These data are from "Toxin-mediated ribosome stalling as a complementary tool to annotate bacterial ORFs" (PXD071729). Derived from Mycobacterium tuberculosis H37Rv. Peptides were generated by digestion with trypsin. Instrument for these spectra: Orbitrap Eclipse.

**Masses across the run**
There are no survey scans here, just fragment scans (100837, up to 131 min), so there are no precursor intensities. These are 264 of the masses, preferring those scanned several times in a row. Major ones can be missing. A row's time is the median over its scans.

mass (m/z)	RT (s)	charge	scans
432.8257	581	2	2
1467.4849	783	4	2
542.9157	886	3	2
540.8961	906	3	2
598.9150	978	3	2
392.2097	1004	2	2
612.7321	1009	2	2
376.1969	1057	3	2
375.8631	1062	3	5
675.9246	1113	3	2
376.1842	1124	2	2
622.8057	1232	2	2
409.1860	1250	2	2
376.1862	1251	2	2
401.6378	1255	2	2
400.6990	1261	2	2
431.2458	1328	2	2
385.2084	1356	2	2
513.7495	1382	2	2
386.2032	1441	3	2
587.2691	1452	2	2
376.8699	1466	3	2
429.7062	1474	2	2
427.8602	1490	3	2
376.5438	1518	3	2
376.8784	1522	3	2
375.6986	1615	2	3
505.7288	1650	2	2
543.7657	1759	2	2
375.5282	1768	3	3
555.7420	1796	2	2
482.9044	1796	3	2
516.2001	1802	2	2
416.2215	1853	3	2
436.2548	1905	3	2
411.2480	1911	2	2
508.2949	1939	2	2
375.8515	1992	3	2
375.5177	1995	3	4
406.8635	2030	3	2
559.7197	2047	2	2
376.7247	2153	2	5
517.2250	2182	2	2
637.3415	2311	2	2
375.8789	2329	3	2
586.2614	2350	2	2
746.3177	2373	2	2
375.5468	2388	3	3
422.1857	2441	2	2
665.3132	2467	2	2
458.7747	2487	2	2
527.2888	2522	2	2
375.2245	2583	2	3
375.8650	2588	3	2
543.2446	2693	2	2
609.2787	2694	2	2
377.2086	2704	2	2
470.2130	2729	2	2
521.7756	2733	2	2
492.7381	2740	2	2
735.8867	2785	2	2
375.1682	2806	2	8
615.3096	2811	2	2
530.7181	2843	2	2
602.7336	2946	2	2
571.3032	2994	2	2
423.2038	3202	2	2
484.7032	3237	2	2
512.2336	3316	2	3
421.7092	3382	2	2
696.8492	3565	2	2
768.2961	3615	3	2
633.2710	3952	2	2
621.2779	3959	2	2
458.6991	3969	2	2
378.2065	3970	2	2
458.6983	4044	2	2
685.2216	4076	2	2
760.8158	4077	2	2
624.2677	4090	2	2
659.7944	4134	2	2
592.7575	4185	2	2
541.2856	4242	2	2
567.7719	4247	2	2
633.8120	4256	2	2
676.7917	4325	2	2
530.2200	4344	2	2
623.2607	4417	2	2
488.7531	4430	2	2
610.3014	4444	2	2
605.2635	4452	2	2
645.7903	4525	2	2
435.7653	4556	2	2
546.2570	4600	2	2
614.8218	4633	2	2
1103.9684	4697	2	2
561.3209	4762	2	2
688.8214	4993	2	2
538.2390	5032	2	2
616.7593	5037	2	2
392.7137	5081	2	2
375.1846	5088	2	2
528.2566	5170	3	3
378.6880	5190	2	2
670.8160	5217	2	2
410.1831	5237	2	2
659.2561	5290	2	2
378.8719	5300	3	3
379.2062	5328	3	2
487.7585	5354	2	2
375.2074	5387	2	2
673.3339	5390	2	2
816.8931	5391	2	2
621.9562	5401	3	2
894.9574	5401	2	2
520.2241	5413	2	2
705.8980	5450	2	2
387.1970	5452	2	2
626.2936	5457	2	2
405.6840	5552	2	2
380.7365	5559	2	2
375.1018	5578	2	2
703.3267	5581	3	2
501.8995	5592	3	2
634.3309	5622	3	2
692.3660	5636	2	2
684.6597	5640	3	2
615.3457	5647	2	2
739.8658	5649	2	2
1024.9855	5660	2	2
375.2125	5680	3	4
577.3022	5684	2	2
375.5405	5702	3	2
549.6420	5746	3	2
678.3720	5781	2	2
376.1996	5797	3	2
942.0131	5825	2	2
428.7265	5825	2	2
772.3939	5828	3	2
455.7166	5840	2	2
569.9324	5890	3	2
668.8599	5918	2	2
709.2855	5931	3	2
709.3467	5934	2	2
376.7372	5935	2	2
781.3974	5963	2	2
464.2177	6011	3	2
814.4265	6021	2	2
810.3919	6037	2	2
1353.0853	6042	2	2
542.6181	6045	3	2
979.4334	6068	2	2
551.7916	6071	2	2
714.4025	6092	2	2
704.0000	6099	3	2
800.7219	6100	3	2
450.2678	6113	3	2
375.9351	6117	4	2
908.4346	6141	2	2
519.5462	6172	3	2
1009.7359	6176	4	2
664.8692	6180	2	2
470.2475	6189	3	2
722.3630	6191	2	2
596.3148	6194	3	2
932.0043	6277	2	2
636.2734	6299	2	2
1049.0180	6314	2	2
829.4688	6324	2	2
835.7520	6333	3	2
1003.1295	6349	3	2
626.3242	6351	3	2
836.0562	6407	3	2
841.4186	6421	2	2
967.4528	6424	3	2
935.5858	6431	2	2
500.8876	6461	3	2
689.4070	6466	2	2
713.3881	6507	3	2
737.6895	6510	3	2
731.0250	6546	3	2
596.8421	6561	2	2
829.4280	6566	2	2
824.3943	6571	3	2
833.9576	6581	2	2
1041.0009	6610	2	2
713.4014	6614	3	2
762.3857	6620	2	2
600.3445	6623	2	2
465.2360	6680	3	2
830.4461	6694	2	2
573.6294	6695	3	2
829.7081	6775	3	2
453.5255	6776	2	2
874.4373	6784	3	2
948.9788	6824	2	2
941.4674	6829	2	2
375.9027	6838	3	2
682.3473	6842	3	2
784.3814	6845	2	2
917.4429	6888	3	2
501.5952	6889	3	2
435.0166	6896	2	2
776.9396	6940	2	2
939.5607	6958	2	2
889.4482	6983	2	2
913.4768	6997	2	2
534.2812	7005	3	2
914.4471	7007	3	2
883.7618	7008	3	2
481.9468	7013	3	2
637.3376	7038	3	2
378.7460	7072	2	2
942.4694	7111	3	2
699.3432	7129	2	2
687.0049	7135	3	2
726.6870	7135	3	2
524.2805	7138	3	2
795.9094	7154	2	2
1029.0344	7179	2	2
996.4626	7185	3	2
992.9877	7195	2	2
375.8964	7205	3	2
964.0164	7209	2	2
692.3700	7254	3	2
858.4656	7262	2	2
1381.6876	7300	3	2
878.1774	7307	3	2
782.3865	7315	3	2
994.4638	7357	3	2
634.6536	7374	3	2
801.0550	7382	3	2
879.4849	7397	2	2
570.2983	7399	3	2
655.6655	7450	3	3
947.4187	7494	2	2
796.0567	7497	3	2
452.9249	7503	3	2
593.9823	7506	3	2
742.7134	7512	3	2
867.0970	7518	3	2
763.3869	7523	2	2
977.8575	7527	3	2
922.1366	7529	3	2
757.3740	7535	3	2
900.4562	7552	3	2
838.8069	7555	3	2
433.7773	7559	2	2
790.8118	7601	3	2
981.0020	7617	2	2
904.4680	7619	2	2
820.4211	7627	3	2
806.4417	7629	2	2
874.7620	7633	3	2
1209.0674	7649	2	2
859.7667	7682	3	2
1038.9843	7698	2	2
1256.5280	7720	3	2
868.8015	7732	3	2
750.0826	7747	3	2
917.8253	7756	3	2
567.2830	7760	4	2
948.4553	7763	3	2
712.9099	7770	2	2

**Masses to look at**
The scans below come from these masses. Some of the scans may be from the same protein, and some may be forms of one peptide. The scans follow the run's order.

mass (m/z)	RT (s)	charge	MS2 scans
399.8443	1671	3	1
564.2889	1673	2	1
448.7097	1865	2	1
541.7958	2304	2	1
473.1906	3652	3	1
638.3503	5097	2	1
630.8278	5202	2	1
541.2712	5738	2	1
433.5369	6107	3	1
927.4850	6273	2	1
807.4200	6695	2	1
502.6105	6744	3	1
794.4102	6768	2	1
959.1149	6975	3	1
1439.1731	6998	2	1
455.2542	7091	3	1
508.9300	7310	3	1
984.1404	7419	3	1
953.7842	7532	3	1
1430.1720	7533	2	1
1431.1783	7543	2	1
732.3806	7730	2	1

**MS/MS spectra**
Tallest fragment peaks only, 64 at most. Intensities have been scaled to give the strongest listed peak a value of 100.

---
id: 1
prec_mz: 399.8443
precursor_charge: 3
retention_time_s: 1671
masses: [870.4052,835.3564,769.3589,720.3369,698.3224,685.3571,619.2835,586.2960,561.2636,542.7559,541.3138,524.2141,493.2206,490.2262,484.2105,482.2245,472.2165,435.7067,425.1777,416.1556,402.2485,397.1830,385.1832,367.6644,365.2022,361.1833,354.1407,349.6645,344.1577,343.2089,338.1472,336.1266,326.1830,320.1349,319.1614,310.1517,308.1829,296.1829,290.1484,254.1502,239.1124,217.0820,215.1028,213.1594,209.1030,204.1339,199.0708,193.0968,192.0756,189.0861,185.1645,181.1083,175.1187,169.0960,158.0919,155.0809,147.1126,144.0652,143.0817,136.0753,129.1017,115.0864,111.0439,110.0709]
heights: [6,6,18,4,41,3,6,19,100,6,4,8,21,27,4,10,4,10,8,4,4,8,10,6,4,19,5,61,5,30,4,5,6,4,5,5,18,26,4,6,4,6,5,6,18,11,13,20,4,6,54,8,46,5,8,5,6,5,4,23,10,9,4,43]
Peak identities: 110.0709 = imm. H, 115.0864 = a2, 129.1017 = y1-H2O, 136.0753 = imm. Y, 143.0817 = b2, 147.1126 = y1, 204.1339 = y2, 319.1614 = y3, 482.2245 = y4, 619.2835 = y5, 720.3369 = y6, 835.3564 = y7
ID: AAGYDTHYDGK
Conf.: 90%
Source protein: Possible hydrolase (atsF, Q6MX15)
Another precursor seems to contribute: LVDTAHAEADR (3+, m/z 399.87): 175.1187 = y1, 213.1594 = b2, 290.1484 = y2, 361.1833 = y3, 490.2262 = y4, 561.2636 = y5, 698.3224 = y6, 769.3589 = y7, 870.4052 = y8

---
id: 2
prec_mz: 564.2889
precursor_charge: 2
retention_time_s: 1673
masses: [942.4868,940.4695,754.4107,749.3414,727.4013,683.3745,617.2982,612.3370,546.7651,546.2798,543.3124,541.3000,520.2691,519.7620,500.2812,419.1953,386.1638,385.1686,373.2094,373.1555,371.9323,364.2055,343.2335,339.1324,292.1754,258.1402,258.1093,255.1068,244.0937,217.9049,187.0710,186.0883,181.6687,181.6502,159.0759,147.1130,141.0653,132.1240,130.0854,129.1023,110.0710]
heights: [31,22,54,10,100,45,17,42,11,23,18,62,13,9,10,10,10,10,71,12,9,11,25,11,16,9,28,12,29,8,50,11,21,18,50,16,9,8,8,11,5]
Peak identities: 129.1023 = y1-H2O, 130.0854 = y1-NH3, 147.1130 = y1, 186.0883 = b2, 343.2335 = y3, 364.2055 = y7++, 519.7620 = y11-H2O++, 543.3124 = y5, 612.3370 = y6-H2O, 727.4013 = y7, 942.4868 = y10
ID: ANGGTPSAEPVK
Conf.: 90%
Source protein: Uncharacterized PPE family protein PPE33 (PPE33, P9WI03)
Another precursor seems to contribute: DAGEAAAPAPEK (2+, m/z 563.77): 187.0710 = b2, 244.0937 = b3, 373.2094 = y3, 541.3000 = y5, 683.3745 = y7, 754.4107 = y8, 940.4695 = y10

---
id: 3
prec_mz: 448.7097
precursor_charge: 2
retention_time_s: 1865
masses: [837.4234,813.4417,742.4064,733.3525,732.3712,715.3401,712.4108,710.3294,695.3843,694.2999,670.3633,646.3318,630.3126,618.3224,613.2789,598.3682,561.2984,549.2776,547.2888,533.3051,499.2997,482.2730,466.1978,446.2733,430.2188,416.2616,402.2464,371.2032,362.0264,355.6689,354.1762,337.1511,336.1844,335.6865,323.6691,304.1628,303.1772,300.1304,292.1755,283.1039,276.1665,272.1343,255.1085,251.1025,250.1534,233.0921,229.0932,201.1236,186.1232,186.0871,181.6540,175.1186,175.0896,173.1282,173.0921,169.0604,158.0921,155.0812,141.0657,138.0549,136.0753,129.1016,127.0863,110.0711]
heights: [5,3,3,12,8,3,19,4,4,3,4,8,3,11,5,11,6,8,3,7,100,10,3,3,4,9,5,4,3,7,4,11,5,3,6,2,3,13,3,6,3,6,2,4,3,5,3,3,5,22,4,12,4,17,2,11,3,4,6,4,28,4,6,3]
Peak identities: 136.0753 = imm. Y, 158.0921 = y1-NH3, 175.1186 = y1, 251.1025 = a2, 303.1772 = y3, 416.2616 = y4, 618.3224 = y6, 715.3401 = y7-H2O, 733.3525 = y7
ID: YDSDLGAR
Conf.: 99%
Source protein: HTH-type transcriptional repressor Rv3405c (Rv3405c, P9WMC3)
Another precursor seems to contribute: ANNVPLNR (2+, m/z 449.25): 186.0871 = b2, 300.1304 = b3, 402.2464 = y3, 499.2997 = y4, 598.3682 = y5, 712.4108 = y6

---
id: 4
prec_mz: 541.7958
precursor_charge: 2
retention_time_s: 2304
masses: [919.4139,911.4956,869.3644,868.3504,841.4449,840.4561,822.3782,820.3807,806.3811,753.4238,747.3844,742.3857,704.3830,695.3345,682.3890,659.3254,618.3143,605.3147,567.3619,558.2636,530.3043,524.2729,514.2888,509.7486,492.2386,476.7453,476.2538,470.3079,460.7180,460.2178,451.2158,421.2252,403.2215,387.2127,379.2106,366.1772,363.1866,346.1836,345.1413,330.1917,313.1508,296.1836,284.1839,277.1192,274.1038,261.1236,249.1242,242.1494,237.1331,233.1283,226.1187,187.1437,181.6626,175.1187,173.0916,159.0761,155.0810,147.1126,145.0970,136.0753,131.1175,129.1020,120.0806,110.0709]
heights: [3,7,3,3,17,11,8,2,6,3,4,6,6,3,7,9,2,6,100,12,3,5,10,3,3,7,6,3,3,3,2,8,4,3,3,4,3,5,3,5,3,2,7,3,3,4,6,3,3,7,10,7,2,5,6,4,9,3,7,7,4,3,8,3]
Peak identities: 110.0709 = imm. H, 129.1020 = y1-H2O, 147.1126 = y1, 242.1494 = b2, 363.1866 = y3, 379.2106 = b3, 421.2252 = y7++, 476.2538 = y8-H2O++, 476.7453 = y8-NH3++, 605.3147 = y5, 704.3830 = y6, 841.4449 = y7
ID: IQHVELTDK
Conf.: 99%
Source protein: ESX-1 secretion-associated protein EspH (espH, O69732)
Another precursor seems to contribute: ATASADPPVVR (2+, m/z 542.29): 173.0916 = b2, 175.1187 = y1, 470.3079 = y4, 567.3619 = y5, 682.3890 = y6, 753.4238 = y7, 840.4561 = y8, 911.4956 = y9

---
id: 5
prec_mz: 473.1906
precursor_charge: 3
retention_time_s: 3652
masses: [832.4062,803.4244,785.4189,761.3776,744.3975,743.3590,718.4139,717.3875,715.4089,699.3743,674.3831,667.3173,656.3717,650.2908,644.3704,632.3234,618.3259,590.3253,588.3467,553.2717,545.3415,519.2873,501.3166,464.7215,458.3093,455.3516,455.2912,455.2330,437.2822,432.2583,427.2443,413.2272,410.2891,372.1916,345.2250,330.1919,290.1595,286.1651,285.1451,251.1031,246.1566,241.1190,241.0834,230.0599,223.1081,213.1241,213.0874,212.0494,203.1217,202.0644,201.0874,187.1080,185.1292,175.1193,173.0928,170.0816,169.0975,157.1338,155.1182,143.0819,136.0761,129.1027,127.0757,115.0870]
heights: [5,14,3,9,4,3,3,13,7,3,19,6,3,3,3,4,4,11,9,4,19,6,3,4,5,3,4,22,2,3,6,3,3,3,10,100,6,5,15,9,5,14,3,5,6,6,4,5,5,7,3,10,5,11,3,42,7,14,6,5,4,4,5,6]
Peak identities: no assignments
ID: not identified

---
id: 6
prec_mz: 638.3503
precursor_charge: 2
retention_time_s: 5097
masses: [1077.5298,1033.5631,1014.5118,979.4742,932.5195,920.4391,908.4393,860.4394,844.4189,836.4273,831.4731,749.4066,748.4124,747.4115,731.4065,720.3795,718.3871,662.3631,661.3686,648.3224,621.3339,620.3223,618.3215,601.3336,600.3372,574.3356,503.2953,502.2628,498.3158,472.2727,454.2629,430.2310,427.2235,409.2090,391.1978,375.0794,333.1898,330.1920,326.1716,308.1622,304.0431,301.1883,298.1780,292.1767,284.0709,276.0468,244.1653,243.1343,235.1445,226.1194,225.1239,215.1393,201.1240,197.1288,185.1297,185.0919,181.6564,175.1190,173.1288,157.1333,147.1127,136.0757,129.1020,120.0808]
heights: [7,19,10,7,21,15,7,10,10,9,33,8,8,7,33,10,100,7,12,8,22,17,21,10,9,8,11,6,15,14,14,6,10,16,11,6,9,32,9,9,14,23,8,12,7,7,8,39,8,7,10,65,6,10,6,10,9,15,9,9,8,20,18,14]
Peak identities: 175.1190 = y1, 215.1393 = a2, 225.1239 = b2-H2O, 243.1343 = b2, 326.1716 = b3-H2O, 333.1898 = y3, 427.2235 = b4-H2O, 503.2953 = y5, 574.3356 = y6, 661.3686 = y7, 718.3871 = y8, 831.4731 = y9, 932.5195 = y10, 1033.5631 = y11
ID: ELTTLGSAAVGTR
Conf.: 99%
Source protein: Riboflavin synthase (ribE, P9WK35)

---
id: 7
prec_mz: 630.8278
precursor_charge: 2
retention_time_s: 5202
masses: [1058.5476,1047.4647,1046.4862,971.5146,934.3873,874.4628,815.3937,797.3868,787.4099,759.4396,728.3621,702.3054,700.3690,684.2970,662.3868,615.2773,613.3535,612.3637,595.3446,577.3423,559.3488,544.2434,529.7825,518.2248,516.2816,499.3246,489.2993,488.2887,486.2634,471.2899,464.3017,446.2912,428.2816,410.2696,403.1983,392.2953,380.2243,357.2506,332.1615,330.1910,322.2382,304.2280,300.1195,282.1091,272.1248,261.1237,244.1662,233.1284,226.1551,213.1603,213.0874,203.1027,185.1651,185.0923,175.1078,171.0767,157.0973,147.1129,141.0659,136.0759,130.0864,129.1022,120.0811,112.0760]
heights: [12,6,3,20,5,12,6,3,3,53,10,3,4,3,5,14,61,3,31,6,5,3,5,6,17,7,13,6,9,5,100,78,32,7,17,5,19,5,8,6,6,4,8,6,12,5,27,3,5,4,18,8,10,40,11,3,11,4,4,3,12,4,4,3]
Peak identities: 129.1022 = y1-H2O, 130.0864 = y1-NH3, 136.0759 = imm. Y, 147.1129 = y1, 175.1078 = a2, 185.0923 = b2-H2O, 203.1027 = b2, 226.1551 = y2-H2O, 244.1662 = y2, 272.1248 = b3-H2O, 282.1091 = SPD-H2O internal, 300.1195 = SPD internal, 332.1615 = PYA internal, 357.2506 = y3, 380.2243 = y7++, 403.1983 = PYAA internal, 428.2816 = y4, 486.2634 = y9++, 499.3246 = y5, 516.2816 = PYAAL internal, 529.7825 = y10++, 544.2434 = PDPYA internal, 615.2773 = PDPYAA internal, 662.3868 = y6, 759.4396 = y7, 874.4628 = y8, 971.5146 = y9, 1058.5476 = y10
ID: TTSPDPYAALPK
Conf.: 99%
Source protein: UPF0098 protein Rv2140c (Rv2140c, P9WFN1)

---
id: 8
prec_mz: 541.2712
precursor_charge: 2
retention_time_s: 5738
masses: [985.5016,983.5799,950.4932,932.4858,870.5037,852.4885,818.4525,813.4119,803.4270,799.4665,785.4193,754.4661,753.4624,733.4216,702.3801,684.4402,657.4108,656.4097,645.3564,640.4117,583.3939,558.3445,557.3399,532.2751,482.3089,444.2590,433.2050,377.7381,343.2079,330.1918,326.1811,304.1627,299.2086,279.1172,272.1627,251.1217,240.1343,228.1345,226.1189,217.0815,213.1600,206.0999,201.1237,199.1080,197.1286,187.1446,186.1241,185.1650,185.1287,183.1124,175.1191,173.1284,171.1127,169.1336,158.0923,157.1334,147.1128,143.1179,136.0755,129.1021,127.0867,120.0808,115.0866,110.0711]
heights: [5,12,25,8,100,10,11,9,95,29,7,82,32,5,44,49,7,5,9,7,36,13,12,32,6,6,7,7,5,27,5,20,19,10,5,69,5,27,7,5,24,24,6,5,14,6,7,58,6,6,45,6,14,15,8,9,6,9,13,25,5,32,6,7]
Peak identities: 120.0808 = imm. F, 158.0923 = y1-NH3, 175.1191 = y1, 251.1217 = a2, 272.1627 = TGI internal, 279.1172 = b2, 304.1627 = y2, 433.2050 = y3, 532.2751 = y4, 645.3564 = y5, 702.3801 = y6, 785.4193 = y7-H2O, 803.4270 = y7, 932.4858 = y8-H2O, 950.4932 = y8
ID: MFTGIVEER
Conf.: 99%
Source protein: Riboflavin synthase (ribE, P9WK35)
Another precursor seems to contribute: LGGVPVITPAR (2+, m/z 540.33): 171.1127 = b2, 228.1345 = b3, 343.2079 = y3, 444.2590 = y4, 557.3399 = y5, 656.4097 = y6, 753.4624 = y7

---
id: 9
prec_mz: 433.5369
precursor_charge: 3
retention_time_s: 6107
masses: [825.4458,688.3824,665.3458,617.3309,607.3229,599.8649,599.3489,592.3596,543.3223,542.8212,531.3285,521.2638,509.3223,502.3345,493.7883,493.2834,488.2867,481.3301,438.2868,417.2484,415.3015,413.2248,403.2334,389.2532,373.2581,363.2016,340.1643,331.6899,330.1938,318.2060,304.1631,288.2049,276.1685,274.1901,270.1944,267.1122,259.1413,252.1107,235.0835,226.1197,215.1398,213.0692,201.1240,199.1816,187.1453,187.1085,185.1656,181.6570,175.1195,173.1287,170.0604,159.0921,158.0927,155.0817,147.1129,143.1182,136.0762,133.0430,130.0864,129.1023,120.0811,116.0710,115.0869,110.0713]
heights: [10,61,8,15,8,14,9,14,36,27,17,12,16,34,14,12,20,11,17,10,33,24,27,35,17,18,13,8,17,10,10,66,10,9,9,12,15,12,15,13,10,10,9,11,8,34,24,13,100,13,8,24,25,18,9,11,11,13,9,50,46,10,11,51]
Peak identities: 110.0713 = imm. H, 133.0430 = a1, 158.0927 = y1-NH3, 159.0921 = imm. W, 175.1195 = y1, 274.1901 = y2, 373.2581 = y3, 413.2248 = y6++, 521.2638 = y8++, 688.3824 = y5, 825.4458 = y6
ID: C[+57.0215]PSEHWEVVR
Conf.: 99%
Source protein: Riboflavin synthase (ribE, P9WK35)

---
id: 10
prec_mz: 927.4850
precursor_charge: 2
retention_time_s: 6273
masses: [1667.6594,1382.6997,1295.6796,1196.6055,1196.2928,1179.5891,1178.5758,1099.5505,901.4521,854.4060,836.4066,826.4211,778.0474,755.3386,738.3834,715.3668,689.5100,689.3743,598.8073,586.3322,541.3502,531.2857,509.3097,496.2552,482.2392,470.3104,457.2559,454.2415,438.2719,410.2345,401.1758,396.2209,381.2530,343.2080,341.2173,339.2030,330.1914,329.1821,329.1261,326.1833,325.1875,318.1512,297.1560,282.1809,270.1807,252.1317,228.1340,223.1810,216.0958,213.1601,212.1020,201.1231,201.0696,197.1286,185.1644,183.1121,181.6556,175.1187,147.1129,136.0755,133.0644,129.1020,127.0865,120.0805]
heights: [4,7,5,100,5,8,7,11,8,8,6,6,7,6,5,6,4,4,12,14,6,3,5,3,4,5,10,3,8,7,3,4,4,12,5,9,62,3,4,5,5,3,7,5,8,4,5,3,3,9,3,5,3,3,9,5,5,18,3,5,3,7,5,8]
Peak identities: 175.1187 = y1, 185.1644 = a2, 197.1286 = VP internal, 213.1601 = b2, 228.1340 = VGA internal, 270.1807 = b3, 326.1833 = y3-NH3, 341.2173 = b4, 343.2080 = y3, 454.2415 = b5-H2O, 482.2392 = PPTW internal, 586.3322 = y6, 598.8073 = y11++, 715.3668 = y7, 901.4521 = y8, 1099.5505 = y10, 1179.5891 = y11-NH3, 1196.6055 = y11, 1295.6796 = y12, 1382.6997 = y13
ID: LVGAMSVPPTWEGSVPAR
Conf.: 99%
Source protein: Uncharacterized PPE family protein PPE38 (PPE38, P9WHZ9)

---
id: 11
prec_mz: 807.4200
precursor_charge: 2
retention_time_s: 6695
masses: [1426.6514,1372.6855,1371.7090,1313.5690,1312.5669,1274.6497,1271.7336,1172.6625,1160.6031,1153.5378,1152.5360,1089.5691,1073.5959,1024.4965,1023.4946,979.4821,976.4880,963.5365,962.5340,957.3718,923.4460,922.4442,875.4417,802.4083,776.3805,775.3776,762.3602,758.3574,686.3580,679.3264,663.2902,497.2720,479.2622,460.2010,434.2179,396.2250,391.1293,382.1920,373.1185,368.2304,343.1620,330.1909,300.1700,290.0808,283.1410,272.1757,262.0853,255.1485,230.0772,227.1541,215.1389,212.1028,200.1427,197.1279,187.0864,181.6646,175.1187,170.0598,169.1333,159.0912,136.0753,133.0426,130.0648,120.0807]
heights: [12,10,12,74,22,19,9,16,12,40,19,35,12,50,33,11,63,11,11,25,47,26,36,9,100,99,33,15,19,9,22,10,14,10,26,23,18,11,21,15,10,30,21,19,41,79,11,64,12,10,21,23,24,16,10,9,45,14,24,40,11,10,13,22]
Peak identities: 175.1187 = y1, 212.1028 = PGG internal, 215.1389 = a2, 283.1410 = PGGA internal, 396.2250 = PGGAL internal, 434.2179 = y4, 497.2720 = PGGALT internal, 663.2902 = y6, 686.3580 = y14++, 762.3602 = y7, 875.4417 = y8, 976.4880 = y9, 1089.5691 = y10, 1160.6031 = y11, 1274.6497 = y13, 1371.7090 = y14
ID: ELPGGALTLVNDAGMR
Conf.: 99%
Source protein: UPF0098 protein Rv2140c (Rv2140c, P9WFN1)
Another precursor seems to contribute: WLC[+57.0215]ETFPTC[+57.0215]LER (2+, m/z 806.37): 300.1700 = b2, 460.2010 = b3, 775.3776 = y6, 922.4442 = y7, 1023.4946 = y8, 1152.5360 = y9, 1312.5669 = y10

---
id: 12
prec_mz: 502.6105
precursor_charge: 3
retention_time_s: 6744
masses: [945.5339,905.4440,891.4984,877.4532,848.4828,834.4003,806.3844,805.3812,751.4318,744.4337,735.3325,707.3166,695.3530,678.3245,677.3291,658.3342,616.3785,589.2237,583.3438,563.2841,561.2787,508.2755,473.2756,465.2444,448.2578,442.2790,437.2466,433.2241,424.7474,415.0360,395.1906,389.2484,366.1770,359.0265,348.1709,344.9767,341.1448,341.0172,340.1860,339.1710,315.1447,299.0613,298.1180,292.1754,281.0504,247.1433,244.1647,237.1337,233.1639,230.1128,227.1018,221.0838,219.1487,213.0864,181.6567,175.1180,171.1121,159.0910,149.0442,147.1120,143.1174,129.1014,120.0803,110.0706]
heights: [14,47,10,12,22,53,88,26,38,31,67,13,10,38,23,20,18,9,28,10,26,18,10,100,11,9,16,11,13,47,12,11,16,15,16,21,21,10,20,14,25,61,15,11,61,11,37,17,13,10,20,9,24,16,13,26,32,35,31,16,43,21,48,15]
Peak identities: 120.0803 = imm. F, 129.1014 = y1-H2O, 147.1120 = y1, 159.0910 = imm. W, 219.1487 = a2, 244.1647 = y2, 247.1433 = b2, 292.1754 = y5++, 340.1860 = PEI internal, 395.1906 = PAPE internal, 424.7474 = y8++, 433.2241 = b3, 473.2756 = y9++, 508.2755 = PAPEI internal, 561.2787 = b4, 583.3438 = y5, 658.3342 = b5, 695.3530 = y12-NH3++, 751.4318 = y7, 848.4828 = y8, 945.5339 = y9
ID: VFWQPPPAPEIPK
Conf.: 99%
Source protein: Uncharacterized PPE family protein PPE33 (PPE33, P9WI03)

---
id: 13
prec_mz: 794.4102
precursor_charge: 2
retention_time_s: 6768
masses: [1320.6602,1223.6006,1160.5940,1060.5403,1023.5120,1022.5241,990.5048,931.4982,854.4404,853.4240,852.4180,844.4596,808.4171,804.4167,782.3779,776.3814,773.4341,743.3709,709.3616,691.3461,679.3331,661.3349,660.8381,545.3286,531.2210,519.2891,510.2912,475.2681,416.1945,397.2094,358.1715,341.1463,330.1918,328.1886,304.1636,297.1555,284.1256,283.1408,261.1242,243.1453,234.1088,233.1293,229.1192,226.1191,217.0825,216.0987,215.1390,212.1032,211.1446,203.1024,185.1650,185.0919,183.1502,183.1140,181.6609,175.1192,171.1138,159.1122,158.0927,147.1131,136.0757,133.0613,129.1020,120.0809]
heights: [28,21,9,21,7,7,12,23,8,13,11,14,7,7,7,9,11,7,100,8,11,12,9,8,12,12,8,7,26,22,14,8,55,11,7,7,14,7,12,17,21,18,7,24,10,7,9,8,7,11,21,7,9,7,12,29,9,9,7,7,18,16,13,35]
Peak identities: 136.0757 = imm. Y, 158.0927 = y1-NH3, 171.1138 = b2, 175.1192 = y1, 545.3286 = y4, 660.8381 = y11++, 661.3349 = y11++ iso1, 709.3616 = y12++, 773.4341 = y6, 844.4596 = y7, 931.4982 = y8, 1060.5403 = y9, 1223.6006 = y10, 1320.6602 = y11
ID: AVPPYESAEVLAWR
Conf.: 99%
Source protein: Possible hydrolase (atsF, Q6MX15)

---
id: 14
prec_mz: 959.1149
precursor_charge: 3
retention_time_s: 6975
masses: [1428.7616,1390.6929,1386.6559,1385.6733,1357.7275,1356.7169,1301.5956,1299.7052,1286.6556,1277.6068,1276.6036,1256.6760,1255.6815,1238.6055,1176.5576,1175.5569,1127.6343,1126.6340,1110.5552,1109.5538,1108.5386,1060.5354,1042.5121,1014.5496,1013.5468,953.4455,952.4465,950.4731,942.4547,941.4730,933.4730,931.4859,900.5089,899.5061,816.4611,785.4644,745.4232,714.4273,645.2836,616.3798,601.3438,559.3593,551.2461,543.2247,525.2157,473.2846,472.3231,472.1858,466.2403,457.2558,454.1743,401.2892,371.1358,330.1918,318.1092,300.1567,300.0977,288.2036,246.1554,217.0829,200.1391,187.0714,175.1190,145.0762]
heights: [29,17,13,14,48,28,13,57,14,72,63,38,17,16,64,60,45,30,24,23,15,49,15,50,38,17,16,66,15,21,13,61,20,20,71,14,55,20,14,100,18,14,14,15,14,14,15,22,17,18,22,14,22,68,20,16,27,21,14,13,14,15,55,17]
Peak identities: 175.1190 = y1, 288.2036 = y2, 300.1567 = IGE internal, 401.2892 = y3, 466.2403 = y9++, 472.3231 = y4, 551.2461 = b5, 559.3593 = y5, 616.3798 = y6, 745.4232 = y7, 816.4611 = y8, 931.4859 = y9, 953.4455 = prec-NH3+++, 1042.5121 = y10-H2O, 1060.5354 = y10, 1175.5569 = y11, 1176.5576 = y11 iso1, 1276.6036 = y12, 1277.6068 = y12 iso1
ID: ASQYTFM[+15.9949]VENIGELTDEDAEGSALLR
Conf.: 99%
Source protein: ESX-1 secretion-associated protein EspH (espH, O69732)

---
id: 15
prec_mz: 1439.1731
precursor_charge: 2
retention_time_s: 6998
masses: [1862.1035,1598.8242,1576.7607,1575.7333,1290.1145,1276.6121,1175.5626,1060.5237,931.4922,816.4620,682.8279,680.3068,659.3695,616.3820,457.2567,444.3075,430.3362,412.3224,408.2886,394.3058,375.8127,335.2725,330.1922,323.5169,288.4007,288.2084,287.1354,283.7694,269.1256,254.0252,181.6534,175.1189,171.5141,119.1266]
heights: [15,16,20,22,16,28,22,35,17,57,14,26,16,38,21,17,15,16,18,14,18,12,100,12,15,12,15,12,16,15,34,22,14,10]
Peak identities: 175.1189 = y1, 269.1256 = b3-H2O, 287.1354 = b3, 288.2084 = y2, 616.3820 = y6, 680.3068 = b6-H2O, 816.4620 = y8, 931.4922 = y9, 1060.5237 = y10, 1175.5626 = y11, 1276.6121 = y12, 1575.7333 = y15
ID: ASQYTFM[+15.9949]VENIGELTDEDAEGSALLR at M+2
Conf.: 90%
Source protein: ESX-1 secretion-associated protein EspH (espH, O69732)

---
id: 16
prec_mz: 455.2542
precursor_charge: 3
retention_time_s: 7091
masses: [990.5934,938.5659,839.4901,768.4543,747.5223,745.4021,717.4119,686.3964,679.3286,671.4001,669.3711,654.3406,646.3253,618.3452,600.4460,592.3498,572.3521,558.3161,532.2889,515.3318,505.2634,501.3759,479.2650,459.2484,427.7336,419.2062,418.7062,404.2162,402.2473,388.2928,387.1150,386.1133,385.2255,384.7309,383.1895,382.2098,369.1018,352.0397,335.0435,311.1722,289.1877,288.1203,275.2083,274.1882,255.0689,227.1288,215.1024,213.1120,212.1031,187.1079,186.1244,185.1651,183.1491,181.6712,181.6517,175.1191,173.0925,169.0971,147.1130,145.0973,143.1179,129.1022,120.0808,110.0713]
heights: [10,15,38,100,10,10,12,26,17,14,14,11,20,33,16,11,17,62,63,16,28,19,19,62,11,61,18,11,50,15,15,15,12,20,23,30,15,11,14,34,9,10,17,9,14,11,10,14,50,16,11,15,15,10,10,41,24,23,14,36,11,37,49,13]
Peak identities: 110.0713 = imm. H, 120.0808 = imm. F, 175.1191 = y1, 187.1079 = a2, 215.1024 = b2, 311.1722 = PNV internal, 382.2098 = PNVA internal, 384.7309 = y6++, 459.2484 = y3, 479.2650 = PNVAP internal, 558.3161 = y4, 592.3498 = PNVAPI internal, 671.4001 = y5, 768.4543 = y6, 839.4901 = y7, 938.5659 = y8
ID: VDPNVAPIVFHR
Conf.: 99%
Source protein: Possible oxidoreductase (Rv0245, O53667)

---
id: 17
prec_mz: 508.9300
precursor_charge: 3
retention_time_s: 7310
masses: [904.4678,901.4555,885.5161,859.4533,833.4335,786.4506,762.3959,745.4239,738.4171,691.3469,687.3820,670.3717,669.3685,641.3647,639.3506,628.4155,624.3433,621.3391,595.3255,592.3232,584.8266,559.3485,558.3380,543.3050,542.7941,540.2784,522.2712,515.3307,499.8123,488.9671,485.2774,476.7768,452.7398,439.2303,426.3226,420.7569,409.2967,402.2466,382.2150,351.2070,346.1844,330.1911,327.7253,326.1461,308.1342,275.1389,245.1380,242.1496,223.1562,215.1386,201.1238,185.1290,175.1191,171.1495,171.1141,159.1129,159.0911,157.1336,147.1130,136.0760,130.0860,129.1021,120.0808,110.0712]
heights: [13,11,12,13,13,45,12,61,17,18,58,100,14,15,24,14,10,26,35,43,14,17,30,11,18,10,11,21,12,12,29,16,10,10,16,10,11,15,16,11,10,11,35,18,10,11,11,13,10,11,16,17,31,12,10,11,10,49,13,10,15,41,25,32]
Peak identities: 110.0712 = imm. H, 159.0911 = imm. W, 175.1191 = y1, 346.1844 = y6++, 691.3469 = y6, 762.3959 = y7, 859.4533 = y8
ID: HTVAAWPAVC[+57.0215]SGLR
Conf.: 90%
Source protein: Ribosomal-protein-alanine acetyltransferase RimJ (Acetylating enzyme for N-terminal of ribosomal protein S5) (rimJ, O05578)
Another precursor seems to contribute: TSHITVVVESRPAK (3+, m/z 508.62): 147.1130 = y1, 326.1461 = b3, 439.2303 = b4, 540.2784 = b5, 558.3380 = y5, 639.3506 = b6, 687.3820 = y6, 738.4171 = b7, 786.4506 = y7, 885.5161 = y8

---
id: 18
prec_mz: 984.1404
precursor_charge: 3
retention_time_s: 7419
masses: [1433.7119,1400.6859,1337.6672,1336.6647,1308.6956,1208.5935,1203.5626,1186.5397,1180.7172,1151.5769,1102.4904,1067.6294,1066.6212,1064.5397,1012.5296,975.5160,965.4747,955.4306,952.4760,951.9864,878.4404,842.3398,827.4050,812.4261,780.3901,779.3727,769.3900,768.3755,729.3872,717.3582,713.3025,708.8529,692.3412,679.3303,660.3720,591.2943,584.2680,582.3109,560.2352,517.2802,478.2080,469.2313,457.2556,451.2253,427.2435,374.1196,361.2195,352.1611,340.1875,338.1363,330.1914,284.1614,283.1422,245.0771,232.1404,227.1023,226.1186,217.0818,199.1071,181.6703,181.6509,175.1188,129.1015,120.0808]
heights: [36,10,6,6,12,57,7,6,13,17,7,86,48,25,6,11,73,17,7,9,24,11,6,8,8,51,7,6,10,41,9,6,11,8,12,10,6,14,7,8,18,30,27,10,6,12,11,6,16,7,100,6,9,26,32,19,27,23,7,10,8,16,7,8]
Peak identities: 120.0808 = imm. F, 175.1188 = y1, 199.1071 = EP-CO internal, 217.0818 = a2, 226.1186 = PQ internal, 227.1023 = EP internal, 232.1404 = y2, 245.0771 = b2, 283.1422 = PQG internal, 340.1875 = PEL internal, 374.1196 = b3, 469.2313 = EPEL internal, 478.2080 = y4, 582.3109 = PELEL internal, 591.2943 = y5, 692.3412 = y6, 708.8529 = y14-NH3++, 713.3025 = b6, 717.3582 = y14++, 729.3872 = PELELF internal, 779.3727 = y7, 842.3398 = b7, 878.4404 = y8, 955.4306 = b8, 965.4747 = y9, 1064.5397 = y10, 1102.4904 = b9, 1151.5769 = y11, 1208.5935 = y12, 1336.6647 = y13, 1337.6672 = y13 iso1, 1433.7119 = y14
ID: DEEPELELFTVTNPQGSVSVSTLMDGR
Conf.: 99%
Source protein: ESX-1 secretion-associated protein EspH (espH, O69732)

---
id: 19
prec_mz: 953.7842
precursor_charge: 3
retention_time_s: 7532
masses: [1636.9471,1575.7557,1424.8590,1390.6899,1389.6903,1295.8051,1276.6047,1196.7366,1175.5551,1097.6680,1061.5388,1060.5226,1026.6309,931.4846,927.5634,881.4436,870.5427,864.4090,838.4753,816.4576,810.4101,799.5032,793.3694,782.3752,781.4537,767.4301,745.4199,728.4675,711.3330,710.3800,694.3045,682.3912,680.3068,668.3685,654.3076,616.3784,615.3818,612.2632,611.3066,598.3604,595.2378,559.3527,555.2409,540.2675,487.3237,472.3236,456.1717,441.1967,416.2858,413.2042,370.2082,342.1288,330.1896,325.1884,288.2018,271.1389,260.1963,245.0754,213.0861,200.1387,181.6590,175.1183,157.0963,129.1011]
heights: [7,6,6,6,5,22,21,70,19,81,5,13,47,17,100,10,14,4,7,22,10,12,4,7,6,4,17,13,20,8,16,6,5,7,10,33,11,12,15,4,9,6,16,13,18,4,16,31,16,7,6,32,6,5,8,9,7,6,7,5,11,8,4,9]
Compared with scan 14, this peptide measures about 15.99 Da lighter. Recurring here: scan 14's y5, y6, y7, y8, y9, y10, y11 and y12.
Peak identities: 175.1183 = y1, 288.2018 = y2, 472.3236 = y4, 559.3527 = y5, 598.3604 = y6-H2O, 616.3784 = y6, 680.3068 = b6-H2O, 745.4199 = y7, 816.4576 = y8, 931.4846 = y9, 1060.5226 = y10, 1175.5551 = y11, 1276.6047 = y12, 1389.6903 = y13, 1390.6899 = y13 iso1, 1575.7557 = y15
ID: ASQYTFMVENIGELTDEDAEGSALLR
Conf.: 99%
Source protein: ESX-1 secretion-associated protein EspH (espH, O69732)

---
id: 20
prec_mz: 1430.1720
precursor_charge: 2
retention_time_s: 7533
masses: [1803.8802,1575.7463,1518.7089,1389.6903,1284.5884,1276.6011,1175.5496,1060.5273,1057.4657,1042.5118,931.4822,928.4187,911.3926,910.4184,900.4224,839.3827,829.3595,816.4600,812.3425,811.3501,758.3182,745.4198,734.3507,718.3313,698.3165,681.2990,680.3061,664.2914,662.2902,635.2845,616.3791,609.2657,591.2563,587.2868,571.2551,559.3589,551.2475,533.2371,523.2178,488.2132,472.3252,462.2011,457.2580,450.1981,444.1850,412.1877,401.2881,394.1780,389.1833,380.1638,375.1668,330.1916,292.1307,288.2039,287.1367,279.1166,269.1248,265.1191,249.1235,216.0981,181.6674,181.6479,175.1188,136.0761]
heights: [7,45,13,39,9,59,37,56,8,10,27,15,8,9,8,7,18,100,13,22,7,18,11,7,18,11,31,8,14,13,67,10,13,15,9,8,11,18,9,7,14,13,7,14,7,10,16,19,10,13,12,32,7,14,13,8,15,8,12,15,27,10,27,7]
Same neutral mass as scan 19, at another charge and at about the same time. The peaks in common include scan 19's y7, y8, y9, y10, y11, y12, y13 and y15.
Peak identities: 136.0761 = imm. Y, 175.1188 = y1, 216.0981 = SQ internal, 249.1235 = TF internal, 265.1191 = YT internal, 269.1248 = b3-H2O, 279.1166 = FM internal, 287.1367 = b3, 288.2039 = y2, 292.1307 = QY internal, 380.1638 = TFM internal, 394.1780 = YTF-H2O internal, 401.2881 = y3, 412.1877 = YTF internal, 450.1981 = b4, 472.3252 = y4, 533.2371 = b5-H2O, 551.2475 = b5, 559.3589 = y5, 616.3791 = y6, 680.3061 = b6-H2O, 681.2990 = b6-NH3, 698.3165 = b6, 745.4198 = y7, 811.3501 = b7-H2O, 812.3425 = b7-NH3, 816.4600 = y8, 829.3595 = b7, 900.4224 = a8, 910.4184 = b8-H2O, 911.3926 = b8-NH3, 928.4187 = b8, 931.4822 = y9, 1042.5118 = y10-H2O, 1057.4657 = b9, 1060.5273 = y10, 1175.5496 = y11, 1276.6011 = y12, 1284.5884 = b11, 1389.6903 = y13, 1518.7089 = y14, 1575.7463 = y15
ID: ASQYTFMVENIGELTDEDAEGSALLR
Conf.: 99%
Source protein: ESX-1 secretion-associated protein EspH (espH, O69732)

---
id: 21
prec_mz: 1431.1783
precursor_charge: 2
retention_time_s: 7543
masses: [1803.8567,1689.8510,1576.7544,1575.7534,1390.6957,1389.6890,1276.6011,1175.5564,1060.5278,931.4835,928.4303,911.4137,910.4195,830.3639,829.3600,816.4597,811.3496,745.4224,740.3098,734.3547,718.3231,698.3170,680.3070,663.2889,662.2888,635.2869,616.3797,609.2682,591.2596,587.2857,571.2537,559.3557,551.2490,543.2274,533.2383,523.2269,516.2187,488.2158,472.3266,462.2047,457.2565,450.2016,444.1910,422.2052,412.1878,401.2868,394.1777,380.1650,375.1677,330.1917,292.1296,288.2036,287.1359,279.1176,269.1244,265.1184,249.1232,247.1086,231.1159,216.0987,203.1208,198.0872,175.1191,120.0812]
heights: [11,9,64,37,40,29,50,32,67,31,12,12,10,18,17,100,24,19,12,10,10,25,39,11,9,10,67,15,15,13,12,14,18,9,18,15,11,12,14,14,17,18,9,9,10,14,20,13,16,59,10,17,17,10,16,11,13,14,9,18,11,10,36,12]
Peak identities: 120.0812 = imm. F, 175.1191 = y1, 198.0872 = SQ-H2O internal, 203.1208 = MV-CO internal, 216.0987 = SQ internal, 231.1159 = MV internal, 247.1086 = YT-H2O internal, 249.1232 = TF internal, 265.1184 = YT internal, 269.1244 = b3-H2O, 279.1176 = FM internal, 287.1359 = b3, 288.2036 = y2, 292.1296 = QY internal, 380.1650 = TFM internal, 394.1777 = YTF-H2O internal, 401.2868 = y3, 412.1878 = YTF internal, 422.2052 = a4, 450.2016 = b4, 472.3266 = y4, 533.2383 = b5-H2O, 543.2274 = YTFM internal, 551.2490 = b5, 559.3557 = y5, 616.3797 = y6, 680.3070 = b6-H2O, 698.3170 = b6, 745.4224 = y7, 811.3496 = b7-H2O, 816.4597 = y8, 829.3600 = b7, 830.3639 = b7 iso1, 910.4195 = b8-H2O, 928.4303 = b8, 931.4835 = y9, 1060.5278 = y10, 1175.5564 = y11, 1276.6011 = y12, 1389.6890 = y13, 1390.6957 = y13 iso1, 1575.7534 = y15, 1576.7544 = y15 iso1
ID: ASQYTFMVENIGELTDEDAEGSALLR at M+2
Conf.: 95%
Source protein: ESX-1 secretion-associated protein EspH (espH, O69732)

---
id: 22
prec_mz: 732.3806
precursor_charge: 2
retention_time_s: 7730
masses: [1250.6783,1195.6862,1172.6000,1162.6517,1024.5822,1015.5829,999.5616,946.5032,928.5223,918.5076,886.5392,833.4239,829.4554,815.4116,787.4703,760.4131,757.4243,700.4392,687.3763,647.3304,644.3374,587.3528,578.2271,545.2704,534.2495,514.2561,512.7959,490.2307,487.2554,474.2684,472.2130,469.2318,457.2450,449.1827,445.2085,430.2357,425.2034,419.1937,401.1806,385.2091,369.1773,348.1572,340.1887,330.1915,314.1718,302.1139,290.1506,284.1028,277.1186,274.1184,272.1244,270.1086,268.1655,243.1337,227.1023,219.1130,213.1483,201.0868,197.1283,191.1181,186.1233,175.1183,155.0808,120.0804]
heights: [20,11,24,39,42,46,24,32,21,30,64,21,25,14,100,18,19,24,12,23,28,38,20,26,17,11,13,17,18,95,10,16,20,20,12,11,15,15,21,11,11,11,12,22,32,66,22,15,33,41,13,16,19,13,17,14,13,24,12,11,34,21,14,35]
Peak identities: 120.0804 = imm. F, 175.1183 = y1, 274.1184 = a2, 277.1186 = FE internal, 284.1028 = b2-H2O, 302.1139 = b2, 449.1827 = b3, 457.2450 = y4-NH3, 474.2684 = y4, 578.2271 = b4, 587.3528 = y5, 700.4392 = y6, 787.4703 = y7, 886.5392 = y8, 1015.5829 = y9, 1162.6517 = y10
ID: DWFEVSLIPTTR
Conf.: 99%
Source protein: Riboflavin synthase (ribE, P9WK35)

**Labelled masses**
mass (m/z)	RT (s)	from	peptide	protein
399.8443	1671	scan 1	AAGYDTHYDGK	atsF
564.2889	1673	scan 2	ANGGTPSAEPVK	PPE33
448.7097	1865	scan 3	YDSDLGAR	Rv3405c
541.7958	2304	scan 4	IQHVELTDK	espH
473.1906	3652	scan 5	no label	-
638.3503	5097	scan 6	ELTTLGSAAVGTR	ribE
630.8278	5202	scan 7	TTSPDPYAALPK	Rv2140c
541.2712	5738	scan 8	MFTGIVEER	ribE
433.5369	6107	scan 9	C[+57.0215]PSEHWEVVR	ribE
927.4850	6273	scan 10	LVGAMSVPPTWEGSVPAR	PPE38
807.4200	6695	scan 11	ELPGGALTLVNDAGMR	Rv2140c
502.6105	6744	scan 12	VFWQPPPAPEIPK	PPE33
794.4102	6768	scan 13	AVPPYESAEVLAWR	atsF
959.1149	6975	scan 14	ASQYTFM[+15.9949]VENIGELTDEDAEGSALLR	espH
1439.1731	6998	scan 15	ASQYTFM[+15.9949]VENIGELTDEDAEGSALLR at M+2	espH
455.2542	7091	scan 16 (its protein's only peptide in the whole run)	VDPNVAPIVFHR	Possible oxidoreductase (O53667) (rests on one peptide)
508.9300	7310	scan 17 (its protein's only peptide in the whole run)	HTVAAWPAVC[+57.0215]SGLR	rimJ (rests on one peptide)
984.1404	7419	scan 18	DEEPELELFTVTNPQGSVSVSTLMDGR	espH
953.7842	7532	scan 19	ASQYTFMVENIGELTDEDAEGSALLR	espH
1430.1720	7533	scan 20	ASQYTFMVENIGELTDEDAEGSALLR	espH
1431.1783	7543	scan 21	ASQYTFMVENIGELTDEDAEGSALLR at M+2	espH
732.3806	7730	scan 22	DWFEVSLIPTTR	ribE

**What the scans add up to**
- Scans 1 and 13: 2 peptides of Possible hydrolase (atsF, Q6MX15). These scans cover residues 17-30 and 107-117 of its 603 residues.
- Scans 2 and 12: 2 peptides of Uncharacterized PPE family protein PPE33 (PPE33, P9WI03). These scans cover residues 282-294 and 396-407 of its 468 residues.
- Scans 4, 14, 15, 18, 19, 20 and 21: 3 peptides of ESX-1 secretion-associated protein EspH (espH, O69732). These scans cover residues 58-93 and 119-144 of its 183 residues.
- Scans 6, 8, 9 and 22: 4 peptides of Riboflavin synthase (ribE, P9WK35). These scans cover residues 1-9, 113-122 and 157-181 of its 201 residues.
- Scans 7 and 11: 2 peptides of UPF0098 protein Rv2140c (Rv2140c, P9WFN1). These scans cover residues 2-13 and 101-116 of its 176 residues.